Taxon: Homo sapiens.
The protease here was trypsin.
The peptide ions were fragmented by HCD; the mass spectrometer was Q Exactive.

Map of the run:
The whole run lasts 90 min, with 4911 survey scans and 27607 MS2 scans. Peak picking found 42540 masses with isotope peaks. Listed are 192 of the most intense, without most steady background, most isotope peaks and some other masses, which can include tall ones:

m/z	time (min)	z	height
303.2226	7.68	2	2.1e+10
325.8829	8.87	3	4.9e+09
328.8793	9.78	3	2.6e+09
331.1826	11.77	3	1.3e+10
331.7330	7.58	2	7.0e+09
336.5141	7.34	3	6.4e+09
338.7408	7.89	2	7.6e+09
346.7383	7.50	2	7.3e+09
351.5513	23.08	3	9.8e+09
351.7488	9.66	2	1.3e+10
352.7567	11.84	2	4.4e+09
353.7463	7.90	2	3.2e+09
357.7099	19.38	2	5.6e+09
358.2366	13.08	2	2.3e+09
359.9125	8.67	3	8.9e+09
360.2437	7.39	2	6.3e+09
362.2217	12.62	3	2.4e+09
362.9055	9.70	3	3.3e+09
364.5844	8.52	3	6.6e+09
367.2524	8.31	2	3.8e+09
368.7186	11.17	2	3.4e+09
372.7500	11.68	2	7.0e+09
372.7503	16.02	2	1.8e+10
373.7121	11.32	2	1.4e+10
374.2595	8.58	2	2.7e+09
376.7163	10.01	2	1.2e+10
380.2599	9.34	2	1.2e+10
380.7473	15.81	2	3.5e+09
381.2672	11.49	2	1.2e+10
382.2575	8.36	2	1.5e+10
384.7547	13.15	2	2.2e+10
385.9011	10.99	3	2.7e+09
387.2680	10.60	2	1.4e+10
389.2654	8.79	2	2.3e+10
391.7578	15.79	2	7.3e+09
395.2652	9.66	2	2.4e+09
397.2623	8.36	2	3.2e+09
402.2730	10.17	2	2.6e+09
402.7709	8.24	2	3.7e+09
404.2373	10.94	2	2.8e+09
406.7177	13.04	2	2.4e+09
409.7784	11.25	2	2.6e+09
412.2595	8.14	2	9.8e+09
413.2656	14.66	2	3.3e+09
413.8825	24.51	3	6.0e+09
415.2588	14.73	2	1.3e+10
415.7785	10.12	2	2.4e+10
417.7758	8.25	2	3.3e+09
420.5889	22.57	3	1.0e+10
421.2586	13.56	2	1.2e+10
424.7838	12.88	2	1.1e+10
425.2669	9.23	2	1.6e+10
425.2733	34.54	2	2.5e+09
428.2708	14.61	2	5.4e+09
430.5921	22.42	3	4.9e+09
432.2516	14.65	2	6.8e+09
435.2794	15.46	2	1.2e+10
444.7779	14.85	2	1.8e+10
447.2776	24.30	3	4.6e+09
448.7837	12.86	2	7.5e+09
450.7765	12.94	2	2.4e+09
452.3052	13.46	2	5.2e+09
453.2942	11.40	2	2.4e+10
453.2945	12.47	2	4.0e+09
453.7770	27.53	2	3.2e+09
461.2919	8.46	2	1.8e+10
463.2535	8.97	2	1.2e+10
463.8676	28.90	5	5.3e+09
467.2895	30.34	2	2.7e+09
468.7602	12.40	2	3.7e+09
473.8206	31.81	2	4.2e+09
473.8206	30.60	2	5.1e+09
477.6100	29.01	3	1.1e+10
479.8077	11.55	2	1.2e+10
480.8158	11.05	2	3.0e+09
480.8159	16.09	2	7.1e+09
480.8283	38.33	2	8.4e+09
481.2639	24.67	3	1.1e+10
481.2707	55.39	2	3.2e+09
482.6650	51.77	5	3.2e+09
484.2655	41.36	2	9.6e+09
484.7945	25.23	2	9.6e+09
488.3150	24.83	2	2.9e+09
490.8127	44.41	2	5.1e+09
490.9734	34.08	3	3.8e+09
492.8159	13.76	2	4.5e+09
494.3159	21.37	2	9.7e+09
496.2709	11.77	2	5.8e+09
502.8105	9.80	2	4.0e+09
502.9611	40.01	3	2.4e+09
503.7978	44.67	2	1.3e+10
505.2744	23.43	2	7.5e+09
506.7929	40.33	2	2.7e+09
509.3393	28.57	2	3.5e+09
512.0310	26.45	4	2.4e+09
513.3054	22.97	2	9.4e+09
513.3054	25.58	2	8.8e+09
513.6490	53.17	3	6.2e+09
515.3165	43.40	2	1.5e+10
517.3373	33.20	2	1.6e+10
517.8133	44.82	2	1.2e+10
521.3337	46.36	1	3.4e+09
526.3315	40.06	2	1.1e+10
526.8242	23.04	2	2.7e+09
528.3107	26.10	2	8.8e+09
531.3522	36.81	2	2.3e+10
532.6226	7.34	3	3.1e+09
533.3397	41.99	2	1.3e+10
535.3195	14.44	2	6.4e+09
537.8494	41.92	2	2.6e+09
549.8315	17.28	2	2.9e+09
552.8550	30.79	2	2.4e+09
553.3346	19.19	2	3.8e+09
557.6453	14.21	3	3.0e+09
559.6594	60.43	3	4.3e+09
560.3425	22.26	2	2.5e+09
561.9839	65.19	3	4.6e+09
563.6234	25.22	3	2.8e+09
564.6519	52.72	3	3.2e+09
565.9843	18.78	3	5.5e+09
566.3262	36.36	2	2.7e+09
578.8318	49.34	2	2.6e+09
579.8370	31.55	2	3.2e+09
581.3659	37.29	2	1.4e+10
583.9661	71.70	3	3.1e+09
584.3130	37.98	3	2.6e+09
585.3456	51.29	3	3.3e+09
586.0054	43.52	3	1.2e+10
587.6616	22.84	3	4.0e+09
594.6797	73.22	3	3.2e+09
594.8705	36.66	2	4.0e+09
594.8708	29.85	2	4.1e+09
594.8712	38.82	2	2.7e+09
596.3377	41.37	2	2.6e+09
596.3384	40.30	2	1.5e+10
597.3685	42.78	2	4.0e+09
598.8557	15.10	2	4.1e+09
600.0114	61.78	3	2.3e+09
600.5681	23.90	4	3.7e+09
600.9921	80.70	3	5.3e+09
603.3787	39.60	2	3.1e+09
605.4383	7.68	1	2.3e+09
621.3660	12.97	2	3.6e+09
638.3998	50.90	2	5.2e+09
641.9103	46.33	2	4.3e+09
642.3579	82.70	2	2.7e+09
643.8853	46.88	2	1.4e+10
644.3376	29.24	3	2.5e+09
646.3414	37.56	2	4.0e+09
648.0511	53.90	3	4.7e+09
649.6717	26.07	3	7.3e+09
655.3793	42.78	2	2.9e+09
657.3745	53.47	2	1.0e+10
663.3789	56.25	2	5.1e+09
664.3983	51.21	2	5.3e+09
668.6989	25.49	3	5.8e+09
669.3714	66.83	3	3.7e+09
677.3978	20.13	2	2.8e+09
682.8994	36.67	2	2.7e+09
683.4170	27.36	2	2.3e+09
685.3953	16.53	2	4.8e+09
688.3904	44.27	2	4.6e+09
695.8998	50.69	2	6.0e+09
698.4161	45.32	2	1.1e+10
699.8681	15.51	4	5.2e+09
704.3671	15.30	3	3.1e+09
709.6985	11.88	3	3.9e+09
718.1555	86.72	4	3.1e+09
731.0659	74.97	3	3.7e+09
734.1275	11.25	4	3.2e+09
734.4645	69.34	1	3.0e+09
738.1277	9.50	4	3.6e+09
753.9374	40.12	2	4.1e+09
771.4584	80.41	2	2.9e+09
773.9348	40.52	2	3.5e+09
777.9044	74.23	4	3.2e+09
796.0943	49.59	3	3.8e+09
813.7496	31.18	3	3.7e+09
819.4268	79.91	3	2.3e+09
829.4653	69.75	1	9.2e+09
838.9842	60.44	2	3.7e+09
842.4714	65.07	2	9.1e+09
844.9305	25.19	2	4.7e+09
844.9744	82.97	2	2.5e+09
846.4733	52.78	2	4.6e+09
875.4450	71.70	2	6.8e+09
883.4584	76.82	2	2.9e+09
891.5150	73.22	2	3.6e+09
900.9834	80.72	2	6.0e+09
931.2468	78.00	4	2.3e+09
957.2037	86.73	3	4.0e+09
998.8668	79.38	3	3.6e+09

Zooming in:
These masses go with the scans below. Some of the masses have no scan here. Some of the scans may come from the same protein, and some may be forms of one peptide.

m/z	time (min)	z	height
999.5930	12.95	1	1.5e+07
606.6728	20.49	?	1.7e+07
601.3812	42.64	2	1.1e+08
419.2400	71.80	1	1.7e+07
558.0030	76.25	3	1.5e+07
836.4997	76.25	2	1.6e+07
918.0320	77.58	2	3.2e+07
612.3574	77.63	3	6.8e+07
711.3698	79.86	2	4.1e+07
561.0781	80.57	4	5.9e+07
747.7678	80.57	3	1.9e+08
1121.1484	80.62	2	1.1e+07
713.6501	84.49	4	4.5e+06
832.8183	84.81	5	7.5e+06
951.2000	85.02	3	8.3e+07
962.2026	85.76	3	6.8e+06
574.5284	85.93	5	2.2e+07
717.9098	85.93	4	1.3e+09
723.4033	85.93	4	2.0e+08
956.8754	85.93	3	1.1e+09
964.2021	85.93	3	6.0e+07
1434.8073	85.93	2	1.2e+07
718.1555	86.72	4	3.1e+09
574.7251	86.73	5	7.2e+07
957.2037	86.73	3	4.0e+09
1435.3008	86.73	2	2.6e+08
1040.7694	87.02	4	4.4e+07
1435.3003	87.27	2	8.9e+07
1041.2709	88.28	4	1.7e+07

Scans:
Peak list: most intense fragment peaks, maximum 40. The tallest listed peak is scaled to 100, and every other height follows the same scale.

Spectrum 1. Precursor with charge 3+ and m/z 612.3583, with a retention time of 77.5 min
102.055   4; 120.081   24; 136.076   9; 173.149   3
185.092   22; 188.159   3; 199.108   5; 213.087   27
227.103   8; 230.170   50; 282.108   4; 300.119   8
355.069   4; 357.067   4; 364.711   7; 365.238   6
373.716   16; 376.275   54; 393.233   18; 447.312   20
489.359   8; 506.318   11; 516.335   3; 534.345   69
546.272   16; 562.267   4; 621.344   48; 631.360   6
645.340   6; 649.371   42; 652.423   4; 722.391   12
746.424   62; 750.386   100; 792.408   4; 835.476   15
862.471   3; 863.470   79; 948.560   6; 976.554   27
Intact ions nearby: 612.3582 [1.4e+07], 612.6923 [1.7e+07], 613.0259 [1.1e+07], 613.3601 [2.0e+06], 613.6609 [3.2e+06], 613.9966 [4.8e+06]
Likeliest peptide: (+229.16)-YIDELLIPDSAK(+229.16)
Probability correct: 0.99
From: Transforming growth factor-beta-induced protein ig-h3 (TGFBI, Q15582)
Explained peaks:
750.386: b4
863.470: b5
534.345: y3
746.424: y5
376.275: y1
230.170: cleaved tag
621.344: b3
649.371: y4
976.554: b6
213.087: int(PD)
185.092: int(PD-28)
447.312: y2
393.233: b1
373.716: y5^2+
835.476: a5
722.391: a4
506.318: b2
136.076: imm(Y)
300.119: int(PDS)
364.711: y5-18^2+
948.560: a6
365.238: a1
631.360: y4-18
102.055: imm(E)
282.108: int(PDS-18)
516.335: y3-18

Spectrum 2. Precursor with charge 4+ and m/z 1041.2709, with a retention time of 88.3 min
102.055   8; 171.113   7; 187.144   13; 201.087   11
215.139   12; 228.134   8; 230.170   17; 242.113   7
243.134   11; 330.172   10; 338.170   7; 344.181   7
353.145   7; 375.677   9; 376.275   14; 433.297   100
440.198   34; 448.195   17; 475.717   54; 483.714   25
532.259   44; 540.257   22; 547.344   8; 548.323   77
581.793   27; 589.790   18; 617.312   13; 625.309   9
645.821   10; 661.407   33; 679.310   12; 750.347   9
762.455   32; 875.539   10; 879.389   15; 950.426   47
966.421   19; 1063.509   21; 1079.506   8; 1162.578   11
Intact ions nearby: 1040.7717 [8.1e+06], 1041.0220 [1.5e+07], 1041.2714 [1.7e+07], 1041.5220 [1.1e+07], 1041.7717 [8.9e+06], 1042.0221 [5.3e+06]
Likeliest peptide: (+229.16)-SAMC(+57.02)AEAIVAGLSVETLEGTTLEVGC(+57.02)SGDM(+15.99)LTINGK(+229.16) via the M+3 peak
Probability correct: 0.75
Alternative assignments: (+229.16)-SAM(+15.99)C(+57.02)AEAIVAGLSVETLEGTTLEVGC(+57.02)SGDMLTIN(+0.98)GK(+229.16) via the M+2 peak, probability 0.10
From: Transforming growth factor-beta-induced protein ig-h3 (TGFBI, Q15582)
Explained peaks for the leading candidate:
433.297: y2
950.426: b7
1063.509: b8
230.170: cleaved tag
879.389: b6
376.275: y1
679.310: b4
1162.578: b9
750.347: b5
228.134: int(VAG)
102.055: imm(E)
547.344: y3
344.181: int(ETL)

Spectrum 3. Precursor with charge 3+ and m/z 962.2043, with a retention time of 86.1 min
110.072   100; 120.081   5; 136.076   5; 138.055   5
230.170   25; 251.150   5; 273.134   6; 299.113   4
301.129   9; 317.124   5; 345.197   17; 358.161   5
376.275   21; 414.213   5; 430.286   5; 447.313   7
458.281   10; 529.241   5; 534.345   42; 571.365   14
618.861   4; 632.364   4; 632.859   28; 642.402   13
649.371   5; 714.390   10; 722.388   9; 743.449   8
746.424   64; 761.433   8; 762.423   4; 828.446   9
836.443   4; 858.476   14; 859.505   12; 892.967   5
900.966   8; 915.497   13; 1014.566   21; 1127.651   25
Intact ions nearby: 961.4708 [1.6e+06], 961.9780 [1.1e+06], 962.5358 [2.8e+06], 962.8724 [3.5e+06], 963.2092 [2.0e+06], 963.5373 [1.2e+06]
Likeliest peptide: no confident match

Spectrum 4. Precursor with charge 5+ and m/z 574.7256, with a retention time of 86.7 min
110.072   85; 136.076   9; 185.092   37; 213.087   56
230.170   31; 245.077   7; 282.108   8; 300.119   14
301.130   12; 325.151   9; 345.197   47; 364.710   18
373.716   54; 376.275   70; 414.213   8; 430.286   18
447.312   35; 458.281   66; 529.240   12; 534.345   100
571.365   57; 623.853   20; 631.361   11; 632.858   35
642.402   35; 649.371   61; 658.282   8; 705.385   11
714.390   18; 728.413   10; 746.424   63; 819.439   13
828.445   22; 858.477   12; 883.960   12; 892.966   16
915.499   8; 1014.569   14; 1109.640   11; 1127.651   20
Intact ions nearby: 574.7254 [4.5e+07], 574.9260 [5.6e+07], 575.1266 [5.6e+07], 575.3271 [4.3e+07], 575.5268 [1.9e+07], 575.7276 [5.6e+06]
Relative to scan 1, the neutral mass is about 1034.54 Da heavier. The peaks in common include scan 1's y1, y2, y3, y4, y5 and y5^2+.
Likeliest peptide: (+229.16)-DILATN(+0.98)GVIHYIDELLIPDSAK(+229.16)
Probability correct: 0.98
From: Transforming growth factor-beta-induced protein ig-h3 (TGFBI, Q15582)
Explained peaks:
534.345: y3
110.072: imm(H)
376.275: y1
458.281: b2
746.424: y5
649.371: y4
571.365: b3
213.087: int(PD)
373.716: y5^2+
345.197: b1
185.092: int(PD-28)
447.312: y2
632.858: b10^2+
642.402: b4
230.170: cleaved tag
828.445: b13^2+
1127.651: b9
623.853: b10-18^2+
364.710: y5-18^2+
430.286: a2
714.390: b11^2+
892.966: b14^2+
1014.569: b8
300.119: int(PDS)
819.439: b13-18^2+
529.240: int(HYID)
301.130: int(HY)
883.960: b14-18^2+
858.477: b6
631.361: y4-18
705.385: b11-18^2+
1109.640: b9-18
728.413: y5-18
136.076: imm(Y)
282.108: int(PDS-18)
414.213: int(IHY)
915.499: b7
245.077: int(DE)

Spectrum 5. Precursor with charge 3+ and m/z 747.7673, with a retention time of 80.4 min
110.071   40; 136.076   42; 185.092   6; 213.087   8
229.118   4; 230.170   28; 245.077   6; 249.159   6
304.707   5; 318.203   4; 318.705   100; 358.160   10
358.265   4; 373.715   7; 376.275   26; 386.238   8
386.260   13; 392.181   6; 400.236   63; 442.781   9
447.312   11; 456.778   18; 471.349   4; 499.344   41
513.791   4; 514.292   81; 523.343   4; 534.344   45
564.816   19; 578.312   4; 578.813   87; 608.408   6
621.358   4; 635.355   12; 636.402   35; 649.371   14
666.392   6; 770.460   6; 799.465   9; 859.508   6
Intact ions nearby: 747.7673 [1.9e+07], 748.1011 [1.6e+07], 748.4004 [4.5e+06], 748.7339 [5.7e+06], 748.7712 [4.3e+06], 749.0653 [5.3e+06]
Relative to scan 1, the neutral mass is about 406.23 Da heavier. The peaks in common include that scan's y1, y2, y3, y4 and y5^2+. Shifted by that mass: scan 1's b1 to 799.465 (b5 here).
Likeliest peptide: (+229.16)-GVIHYIDELLIPDSAK(+229.16)
Probability correct: 0.99
From: Transforming growth factor-beta-induced protein ig-h3 (TGFBI, Q15582)
Explained peaks:
318.705: b4^2+
578.813: b8^2+
514.292: b7^2+
400.236: b5^2+
534.344: y3
136.076: imm(Y)
499.344: b3
110.071: imm(H)
636.402: b4
230.170: cleaved tag
376.275: y1
456.778: b6^2+
649.371: y4
386.260: b2
635.355: b9^2+
447.312: y2
358.160: int(IDE)
799.465: b5
213.087: int(PD)
373.715: y5^2+
859.508: y6
245.077: int(DE)
185.092: int(PD-28)
608.408: a4
392.181: int(YID)
229.118: int(ID)
471.349: a3
358.265: a2

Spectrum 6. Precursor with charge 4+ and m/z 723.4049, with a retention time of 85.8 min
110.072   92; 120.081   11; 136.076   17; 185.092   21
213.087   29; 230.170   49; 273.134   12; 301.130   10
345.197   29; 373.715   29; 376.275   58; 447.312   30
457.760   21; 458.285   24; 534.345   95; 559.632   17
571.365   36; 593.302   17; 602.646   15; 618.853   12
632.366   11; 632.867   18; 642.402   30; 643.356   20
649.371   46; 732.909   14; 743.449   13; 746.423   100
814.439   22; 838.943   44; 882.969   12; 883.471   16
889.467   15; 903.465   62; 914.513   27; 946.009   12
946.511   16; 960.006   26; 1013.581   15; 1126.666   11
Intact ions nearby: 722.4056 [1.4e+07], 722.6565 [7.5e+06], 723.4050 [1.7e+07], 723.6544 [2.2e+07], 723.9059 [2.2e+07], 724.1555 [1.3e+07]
Against scan 4, this peptide measures about 21.00 Da heavier. Recurring here: scan 4's b3, b4, y1, y2, y3, y4, y5 and y5^2+. Shifted by that mass, divided by the ion's charge: scan 4's b14^2+ to 903.465.
Likeliest peptide: (+229.16)-DILATNGVIHYIDELLIPDSAK(+229.16) plus a sodium ion in place of a proton (+21.982 Da), site not determined
Probability correct: 0.90
From: Transforming growth factor-beta-induced protein ig-h3 (TGFBI, Q15582)
Explained peaks:
746.423: y5
534.345: y3
110.072: imm(H)
903.465: b14^2+
376.275: y1
230.170: cleaved tag
649.371: y4
571.365: b3
642.402: b4
447.312: y2
373.715: y5^2+
213.087: int(PD)
345.197: b1
914.513: b7
960.006: b15^2+
458.285: b2
814.439: y12^2+
185.092: int(PD-28)
136.076: imm(Y)
883.471: y13^2+ M+1
1013.581: b8
732.909: y11^2+
743.449: b5
882.969: y13^2+
618.853: y9^2+
273.134: int(HY-28)
1126.666: b9
632.366: b10^2+
301.130: int(HY)

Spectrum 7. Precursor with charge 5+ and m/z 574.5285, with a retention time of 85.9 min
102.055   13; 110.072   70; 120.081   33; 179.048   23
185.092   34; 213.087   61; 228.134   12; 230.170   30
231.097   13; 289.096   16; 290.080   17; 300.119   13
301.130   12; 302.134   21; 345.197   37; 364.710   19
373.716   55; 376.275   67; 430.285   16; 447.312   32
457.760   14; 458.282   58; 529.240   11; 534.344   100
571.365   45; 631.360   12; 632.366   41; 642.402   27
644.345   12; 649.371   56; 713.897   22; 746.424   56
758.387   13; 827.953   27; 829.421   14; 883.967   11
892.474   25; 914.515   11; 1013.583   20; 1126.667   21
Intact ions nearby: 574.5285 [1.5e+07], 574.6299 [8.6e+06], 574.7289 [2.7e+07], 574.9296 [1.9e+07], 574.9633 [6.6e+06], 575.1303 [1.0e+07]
Relative to scan 4, this peptide measures about 0.99 Da lighter. The peaks in common include that scan's b3, b4, y1, y2, y3, y4, y5 and y5^2+. Shifted by that mass, divided by the ion's charge: scan 4's b7 to 914.515, b8 to 1013.583, b9 to 1126.667, b10^2+ to 632.366, b11^2+ to 713.897.
Likeliest peptide: (+229.16)-DILATNGVIHYIDELLIPDSAK(+229.16)
Probability correct: 0.99
From: Transforming growth factor-beta-induced protein ig-h3 (TGFBI, Q15582)
Explained peaks:
534.344: y3
110.072: imm(H)
376.275: y1
213.087: int(PD)
458.282: b2
649.371: y4
746.424: y5
373.716: y5^2+
571.365: b3
632.366: b10^2+
345.197: b1
185.092: int(PD-28)
447.312: y2
230.170: cleaved tag
827.953: b13^2+
642.402: b4
892.474: b14^2+
713.897: b11^2+
1126.667: b9
1013.583: b8
364.710: y5-18^2+
430.285: a2
102.055: imm(E)
300.119: int(PDS)
301.130: int(HY)
631.360: y4-18
529.240: int(HYID)
914.515: b7
883.967: b14-17^2+

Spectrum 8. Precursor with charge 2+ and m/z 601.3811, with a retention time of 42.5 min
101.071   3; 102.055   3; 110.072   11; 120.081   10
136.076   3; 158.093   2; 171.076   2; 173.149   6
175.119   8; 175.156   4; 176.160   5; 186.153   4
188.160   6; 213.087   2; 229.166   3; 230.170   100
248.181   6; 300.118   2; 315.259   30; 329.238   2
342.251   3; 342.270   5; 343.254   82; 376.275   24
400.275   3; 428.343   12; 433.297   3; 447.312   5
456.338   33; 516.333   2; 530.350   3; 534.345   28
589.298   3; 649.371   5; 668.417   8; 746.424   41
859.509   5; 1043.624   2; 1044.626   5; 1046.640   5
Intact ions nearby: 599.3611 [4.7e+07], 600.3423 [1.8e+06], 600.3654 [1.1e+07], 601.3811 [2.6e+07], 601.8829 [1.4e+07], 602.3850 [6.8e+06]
Compared with scan 1, this peptide measures about 633.31 Da lighter. Recurring here: that scan's y1, y2, y3, y4 and y5. Moved by the same mass: that scan's b6 to 343.254 (b1 here).
Likeliest peptide: (+229.16)-LIPDSAK(+229.16)
Probability correct: 0.99
From: Transforming growth factor-beta-induced protein ig-h3 (TGFBI, Q15582) (or a close relative)
Explained peaks:
230.170: cleaved tag
343.254: b1
746.424: y5
456.338: b2
315.259: a1
534.345: y3
376.275: y1
428.343: a2
668.417: b4
447.312: y2
859.509: y6
649.371: y4
516.333: y3-18
300.118: int(PDS)
213.087: int(PD)

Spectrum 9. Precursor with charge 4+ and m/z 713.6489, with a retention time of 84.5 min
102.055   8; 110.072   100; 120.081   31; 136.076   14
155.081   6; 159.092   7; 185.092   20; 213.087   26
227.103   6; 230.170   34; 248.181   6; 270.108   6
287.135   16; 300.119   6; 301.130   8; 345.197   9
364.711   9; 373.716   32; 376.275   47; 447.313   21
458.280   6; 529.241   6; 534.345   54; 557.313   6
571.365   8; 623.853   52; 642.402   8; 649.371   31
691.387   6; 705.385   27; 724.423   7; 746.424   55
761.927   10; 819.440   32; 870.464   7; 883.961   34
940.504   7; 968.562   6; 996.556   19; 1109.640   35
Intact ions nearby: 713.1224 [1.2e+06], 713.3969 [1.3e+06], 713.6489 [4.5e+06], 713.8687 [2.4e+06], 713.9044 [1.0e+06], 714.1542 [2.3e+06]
Against scan 7, this peptide measures about 17.04 Da lighter. Recurring here: scan 7's b3, b4, y1, y2, y3, y4, y5 and y5^2+. Shifted by that mass, divided by the ion's charge: scan 7's b8 to 996.556, b9 to 1109.640, b10^2+ to 623.853, b11^2+ to 705.385, b13^2+ to 819.440.
Likeliest peptide: (+229.16)-DILATN(-17.03)GVIHYIDELLIPDSAK(+229.16)
Probability correct: 0.70
From: Transforming growth factor-beta-induced protein ig-h3 (TGFBI, Q15582), if the peptide is right
Explained peaks:
110.072: imm(H)
746.424: y5
534.345: y3
623.853: b10^2+
376.275: y1
1109.640: b9
883.961: b14^2+
230.170: cleaved tag
819.440: b13^2+
373.716: y5^2+
649.371: y4
705.385: b11^2+
213.087: int(PD)
447.313: y2
185.092: int(PD-28)
996.556: b8
136.076: imm(Y)
761.927: b12^2+
345.197: b1
364.711: y5-18^2+
642.402: b4
301.130: int(HY)
102.055: imm(E)
571.365: b3
940.504: b15^2+
300.119: int(PDS)
529.241: int(HYID)
458.280: b2
270.108: int(ATN(-17.03))
968.562: a8

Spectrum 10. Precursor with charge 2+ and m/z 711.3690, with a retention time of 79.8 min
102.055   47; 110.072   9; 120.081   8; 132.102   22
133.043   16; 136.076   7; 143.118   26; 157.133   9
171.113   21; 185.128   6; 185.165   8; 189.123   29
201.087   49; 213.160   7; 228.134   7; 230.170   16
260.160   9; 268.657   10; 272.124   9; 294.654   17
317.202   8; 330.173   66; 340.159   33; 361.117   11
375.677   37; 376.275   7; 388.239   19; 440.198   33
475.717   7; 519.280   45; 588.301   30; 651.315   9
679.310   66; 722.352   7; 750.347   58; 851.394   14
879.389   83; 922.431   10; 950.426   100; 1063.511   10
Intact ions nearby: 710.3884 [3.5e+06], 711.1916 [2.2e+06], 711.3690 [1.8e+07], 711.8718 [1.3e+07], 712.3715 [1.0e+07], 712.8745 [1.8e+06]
Likeliest peptide: (+229.16)-SAMC(+57.02)AEAIVAGL
Probability correct: 0.99
From: Transforming growth factor-beta-induced protein ig-h3 (TGFBI, Q15582)
Explained peaks:
950.426: b7
879.389: b6
679.310: b4
750.347: b5
201.087: int(AE)
102.055: imm(E)
519.280: b3
189.123: y2
132.102: y1
171.113: y2-18
388.239: b2
133.043: imm(C(cam))
230.170: cleaved tag
851.394: a6
361.117: int(C(+57.02)AE)
1063.511: b8
922.431: a7
651.315: a4
157.133: int(AI-28)
272.124: int(AEA)
260.160: y3
185.165: int(IV-28)
317.202: b1
228.134: int(VAG)
213.160: int(IV)
722.352: a5
185.128: int(AI)

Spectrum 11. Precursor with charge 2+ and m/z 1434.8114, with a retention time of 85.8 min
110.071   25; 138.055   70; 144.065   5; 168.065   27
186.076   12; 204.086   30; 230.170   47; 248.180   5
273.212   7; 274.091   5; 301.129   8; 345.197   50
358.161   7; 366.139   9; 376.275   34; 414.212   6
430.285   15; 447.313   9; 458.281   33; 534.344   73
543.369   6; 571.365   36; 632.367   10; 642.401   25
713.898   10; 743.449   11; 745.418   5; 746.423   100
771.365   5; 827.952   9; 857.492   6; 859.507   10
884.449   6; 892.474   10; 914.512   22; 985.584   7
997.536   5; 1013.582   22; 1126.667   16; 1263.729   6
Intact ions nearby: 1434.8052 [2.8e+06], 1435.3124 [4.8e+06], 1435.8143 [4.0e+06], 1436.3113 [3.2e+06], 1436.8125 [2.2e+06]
Same neutral mass as scan 7, at another charge and at about the same time. Shared peaks include scan 7's b9, b11^2+, b13^2+, b14^2+, y1, y2, y3 and y5.
Likeliest peptide: (+229.16)-DILATNGVIHYIDELLIPDSAK(+229.16)
Probability correct: 0.99
From: Transforming growth factor-beta-induced protein ig-h3 (TGFBI, Q15582)
Explained peaks:
746.423: y5
534.344: y3
345.197: b1
230.170: cleaved tag
571.365: b3
376.275: y1
458.281: b2
642.401: b4
110.071: imm(H)
914.512: b7
1013.582: b8
1126.667: b9
430.285: a2
743.449: b5
859.507: y6
713.898: b11^2+
892.474: b14^2+
827.952: b13^2+
447.313: y2
301.129: int(HY)
358.161: int(IDE)
985.584: a8
857.492: b6
543.369: a3
414.212: int(IHY)
1263.729: b10

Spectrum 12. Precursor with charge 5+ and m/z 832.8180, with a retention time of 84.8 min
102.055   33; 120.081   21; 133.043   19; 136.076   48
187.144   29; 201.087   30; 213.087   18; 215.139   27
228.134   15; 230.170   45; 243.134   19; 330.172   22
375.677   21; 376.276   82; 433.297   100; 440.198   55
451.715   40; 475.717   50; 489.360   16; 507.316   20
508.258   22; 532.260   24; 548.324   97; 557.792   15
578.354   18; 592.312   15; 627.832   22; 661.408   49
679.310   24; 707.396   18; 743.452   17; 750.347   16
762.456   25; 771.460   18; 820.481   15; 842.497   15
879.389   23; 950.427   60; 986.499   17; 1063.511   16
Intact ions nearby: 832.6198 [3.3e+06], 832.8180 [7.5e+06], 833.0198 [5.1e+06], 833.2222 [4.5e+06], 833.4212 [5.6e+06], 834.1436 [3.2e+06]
Relative to scan 10, the neutral mass is about 2738.33 Da heavier. Recurring here: that scan's b4, b5, b6, b7 and b8.
Likeliest peptide: (+229.16)-SAMC(+57.02)AEAIVAGLSVETLEGTTLEVGC(+57.02)SGDM(+15.99)LTIN(+0.98)GK(+229.16)
Probability correct: 0.90
From: Transforming growth factor-beta-induced protein ig-h3 (TGFBI, Q15582)
Explained peaks:
433.297: y2
548.324: y3
376.276: y1
950.427: b7
661.408: y4
230.170: cleaved tag
102.055: imm(E)
762.456: y5
679.310: b4
879.389: b6
133.043: imm(C(cam))
750.347: b5
1063.511: b8
228.134: int(VAG)

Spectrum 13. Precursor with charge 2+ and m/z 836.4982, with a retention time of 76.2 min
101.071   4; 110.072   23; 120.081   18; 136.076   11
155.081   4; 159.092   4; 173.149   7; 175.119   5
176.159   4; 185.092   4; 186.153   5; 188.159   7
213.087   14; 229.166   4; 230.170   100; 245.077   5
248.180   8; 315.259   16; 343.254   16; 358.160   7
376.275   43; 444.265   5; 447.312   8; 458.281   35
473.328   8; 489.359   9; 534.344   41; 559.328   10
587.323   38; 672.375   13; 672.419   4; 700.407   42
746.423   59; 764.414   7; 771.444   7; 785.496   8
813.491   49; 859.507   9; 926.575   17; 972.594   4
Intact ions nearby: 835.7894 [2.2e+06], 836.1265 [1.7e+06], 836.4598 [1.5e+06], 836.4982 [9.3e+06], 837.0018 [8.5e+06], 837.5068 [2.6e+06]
Against scan 1, this peptide measures about 163.07 Da lighter. Shared peaks include that scan's y1, y2, y3 and y5. Shifted by that mass: that scan's b2 to 343.254 (b1 here), b3 to 458.281 (b2 here), b4 to 587.323 (b3 here), b5 to 700.407 (b4 here), b6 to 813.491 (b5 here).
Likeliest peptide: (+229.16)-IDELLIPDSAK(+229.16)
Probability correct: 0.99
From: Transforming growth factor-beta-induced protein ig-h3 (TGFBI, Q15582)
Explained peaks:
230.170: cleaved tag
746.423: y5
813.491: b5
376.275: y1
700.407: b4
534.344: y3
587.323: b3
458.281: b2
926.575: b6
315.259: a1
343.254: b1
213.087: int(PD)
559.328: a3
859.507: y6
447.312: y2
785.496: a5
358.160: int(DEL)
245.077: int(DE)
972.594: y7
185.092: int(PD-28)

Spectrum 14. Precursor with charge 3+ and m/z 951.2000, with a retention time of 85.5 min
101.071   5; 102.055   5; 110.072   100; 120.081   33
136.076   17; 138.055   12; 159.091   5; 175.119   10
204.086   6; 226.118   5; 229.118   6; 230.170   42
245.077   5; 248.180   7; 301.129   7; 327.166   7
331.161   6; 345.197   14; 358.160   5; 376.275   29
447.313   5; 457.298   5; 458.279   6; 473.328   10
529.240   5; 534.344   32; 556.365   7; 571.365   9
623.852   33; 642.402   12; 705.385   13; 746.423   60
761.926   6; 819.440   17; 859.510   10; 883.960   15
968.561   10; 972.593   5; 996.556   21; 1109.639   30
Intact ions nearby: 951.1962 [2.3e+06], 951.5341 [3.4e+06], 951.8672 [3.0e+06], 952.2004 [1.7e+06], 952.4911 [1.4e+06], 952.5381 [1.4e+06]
Against scan 7, the neutral mass is about 17.03 Da lighter. The peaks in common include that scan's b1, b2, b3, b4, y1, y2, y3 and y5. Shifted by that mass, divided by the ion's charge: that scan's b8 to 996.556, b9 to 1109.639, b10^2+ to 623.852, b11^2+ to 705.385, b13^2+ to 819.440.
Likeliest peptide: (+229.16)-DILATN(-17.03)GVIHYIDELLIPDSAK(+229.16)
Probability correct: 0.70
From: Transforming growth factor-beta-induced protein ig-h3 (TGFBI, Q15582), if the peptide is right
Explained peaks:
110.072: imm(H)
746.423: y5
230.170: cleaved tag
623.852: b10^2+
534.344: y3
1109.639: b9
376.275: y1
996.556: b8
136.076: imm(Y)
819.440: b13^2+
883.960: b14^2+
345.197: b1
705.385: b11^2+
642.402: b4
859.510: y6
968.561: a8
571.365: b3
301.129: int(HY)
458.279: b2
761.926: b12^2+
229.118: int(ID)
102.055: imm(E)
447.313: y2
245.077: int(DE)
529.240: int(HYID)
972.593: y7
358.160: int(IDE)

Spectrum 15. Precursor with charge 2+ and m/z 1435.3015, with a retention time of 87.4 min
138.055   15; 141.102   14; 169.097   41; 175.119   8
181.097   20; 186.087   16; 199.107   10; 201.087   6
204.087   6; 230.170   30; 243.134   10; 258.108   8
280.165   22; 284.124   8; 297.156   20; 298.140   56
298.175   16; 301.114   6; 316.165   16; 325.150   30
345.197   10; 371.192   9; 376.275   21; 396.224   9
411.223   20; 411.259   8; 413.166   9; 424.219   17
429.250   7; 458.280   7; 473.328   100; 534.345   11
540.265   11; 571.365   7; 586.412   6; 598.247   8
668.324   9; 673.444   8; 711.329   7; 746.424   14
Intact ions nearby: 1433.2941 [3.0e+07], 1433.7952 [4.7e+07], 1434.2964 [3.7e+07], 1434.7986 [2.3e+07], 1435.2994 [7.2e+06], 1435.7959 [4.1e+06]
Likeliest peptide: (+229.16)-DILATN(+0.98)GVIHYIDELLIPDSAK(+229.16)
Probability correct: 0.45
From: Transforming growth factor-beta-induced protein ig-h3 (TGFBI, Q15582), if the peptide is right
Explained peaks:
230.170: cleaved tag
376.275: y1
746.424: y5
534.345: y3
345.197: b1
458.280: b2
571.365: b3

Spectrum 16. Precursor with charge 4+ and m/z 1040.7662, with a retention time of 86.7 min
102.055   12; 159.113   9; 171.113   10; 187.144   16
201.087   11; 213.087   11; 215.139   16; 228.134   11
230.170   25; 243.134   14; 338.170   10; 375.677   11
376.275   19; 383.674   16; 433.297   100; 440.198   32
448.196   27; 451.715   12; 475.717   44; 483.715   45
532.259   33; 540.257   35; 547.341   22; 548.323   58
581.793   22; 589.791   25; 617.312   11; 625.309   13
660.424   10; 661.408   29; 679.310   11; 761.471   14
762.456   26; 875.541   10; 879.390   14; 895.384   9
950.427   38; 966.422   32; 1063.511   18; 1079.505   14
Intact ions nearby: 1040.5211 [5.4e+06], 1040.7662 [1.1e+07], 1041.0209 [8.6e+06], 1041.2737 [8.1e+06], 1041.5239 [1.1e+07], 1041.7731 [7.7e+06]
The same neutral mass as scan 12, at another charge, but 2 min later. Recurring here: that scan's b6, b7, b8, y1, y2, y3, y4 and y5.
Likeliest peptide: (+229.16)-SAMC(+57.02)AEAIVAGLSVETLEGTTLEVGC(+57.02)SGDM(+15.99)LTIN(+0.98)GK(+229.16)
Probability correct: 0.85
From: Transforming growth factor-beta-induced protein ig-h3 (TGFBI, Q15582)
Explained peaks:
433.297: y2
548.323: y3
950.427: b7
661.408: y4
762.456: y5
230.170: cleaved tag
376.275: y1
1063.511: b8
879.390: b6
102.055: imm(E)
228.134: int(VAG)
679.310: b4
875.541: y6

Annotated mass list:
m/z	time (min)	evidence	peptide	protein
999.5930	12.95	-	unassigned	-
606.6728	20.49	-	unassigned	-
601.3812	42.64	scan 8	(+229.16)-LIPDSAK(+229.16)	TGFBI (or a close relative)
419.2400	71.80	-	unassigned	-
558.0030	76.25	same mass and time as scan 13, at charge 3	(+229.16)-IDELLIPDSAK(+229.16)	TGFBI
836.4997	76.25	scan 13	(+229.16)-IDELLIPDSAK(+229.16)	TGFBI
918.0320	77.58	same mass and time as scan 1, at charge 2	(+229.16)-YIDELLIPDSAK(+229.16)	TGFBI
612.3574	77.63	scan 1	(+229.16)-YIDELLIPDSAK(+229.16)	TGFBI
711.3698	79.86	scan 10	(+229.16)-SAMC(+57.02)AEAIVAGL	TGFBI
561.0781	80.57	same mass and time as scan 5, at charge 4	(+229.16)-GVIHYIDELLIPDSAK(+229.16)	TGFBI
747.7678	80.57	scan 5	(+229.16)-GVIHYIDELLIPDSAK(+229.16)	TGFBI
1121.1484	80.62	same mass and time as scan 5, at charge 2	(+229.16)-GVIHYIDELLIPDSAK(+229.16)	TGFBI
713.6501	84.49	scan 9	(+229.16)-DILATN(-17.03)GVIHYIDELLIPDSAK(+229.16) (uncertain)	TGFBI, if the peptide is right
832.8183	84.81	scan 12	(+229.16)-SAMC(+57.02)AEAIVAGLSVETLEGTTLEVGC(+57.02)SGDM(+15.99)LTIN(+0.98)GK(+229.16)	TGFBI
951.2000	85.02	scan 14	(+229.16)-DILATN(-17.03)GVIHYIDELLIPDSAK(+229.16) (uncertain)	TGFBI, if the peptide is right
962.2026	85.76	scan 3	unassigned	-
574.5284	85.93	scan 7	(+229.16)-DILATNGVIHYIDELLIPDSAK(+229.16)	TGFBI
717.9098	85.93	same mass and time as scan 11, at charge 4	(+229.16)-DILATNGVIHYIDELLIPDSAK(+229.16)	TGFBI
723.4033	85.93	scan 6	(+229.16)-DILATNGVIHYIDELLIPDSAK(+229.16) + a sodium ion in place of a proton (+21.982 Da) (site open)	TGFBI
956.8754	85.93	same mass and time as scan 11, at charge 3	(+229.16)-DILATNGVIHYIDELLIPDSAK(+229.16)	TGFBI
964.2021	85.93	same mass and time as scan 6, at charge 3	(+229.16)-DILATNGVIHYIDELLIPDSAK(+229.16) plus a sodium ion in place of a proton (+21.982 Da), site not determined	TGFBI
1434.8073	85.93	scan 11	(+229.16)-DILATNGVIHYIDELLIPDSAK(+229.16)	TGFBI
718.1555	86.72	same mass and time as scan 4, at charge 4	(+229.16)-DILATN(+0.98)GVIHYIDELLIPDSAK(+229.16)	TGFBI
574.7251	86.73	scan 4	(+229.16)-DILATN(+0.98)GVIHYIDELLIPDSAK(+229.16)	TGFBI
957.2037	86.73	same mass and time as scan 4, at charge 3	(+229.16)-DILATN(+0.98)GVIHYIDELLIPDSAK(+229.16)	TGFBI
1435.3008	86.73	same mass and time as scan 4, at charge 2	(+229.16)-DILATN(+0.98)GVIHYIDELLIPDSAK(+229.16)	TGFBI
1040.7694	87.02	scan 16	(+229.16)-SAMC(+57.02)AEAIVAGLSVETLEGTTLEVGC(+57.02)SGDM(+15.99)LTIN(+0.98)GK(+229.16)	TGFBI
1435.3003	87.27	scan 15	(+229.16)-DILATN(+0.98)GVIHYIDELLIPDSAK(+229.16) (only a guess)	TGFBI, if the peptide is right
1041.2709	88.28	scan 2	(+229.16)-SAMC(+57.02)AEAIVAGLSVETLEGTTLEVGC(+57.02)SGDM(+15.99)LTINGK(+229.16) via the M+3 peak (modification uncertain)	TGFBI

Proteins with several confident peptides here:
- Scans 1, 2, 4, 5, 6, 7, 8, 10, 11, 12, 13 and 16: 7 peptides of Transforming growth factor-beta-induced protein ig-h3 (TGFBI, Q15582). These scans cover residues 314-349 and 356-377 of its 683 residues. 1 of the peptides could also come from a close relative. Scans 9, 14 and 15 may belong here too.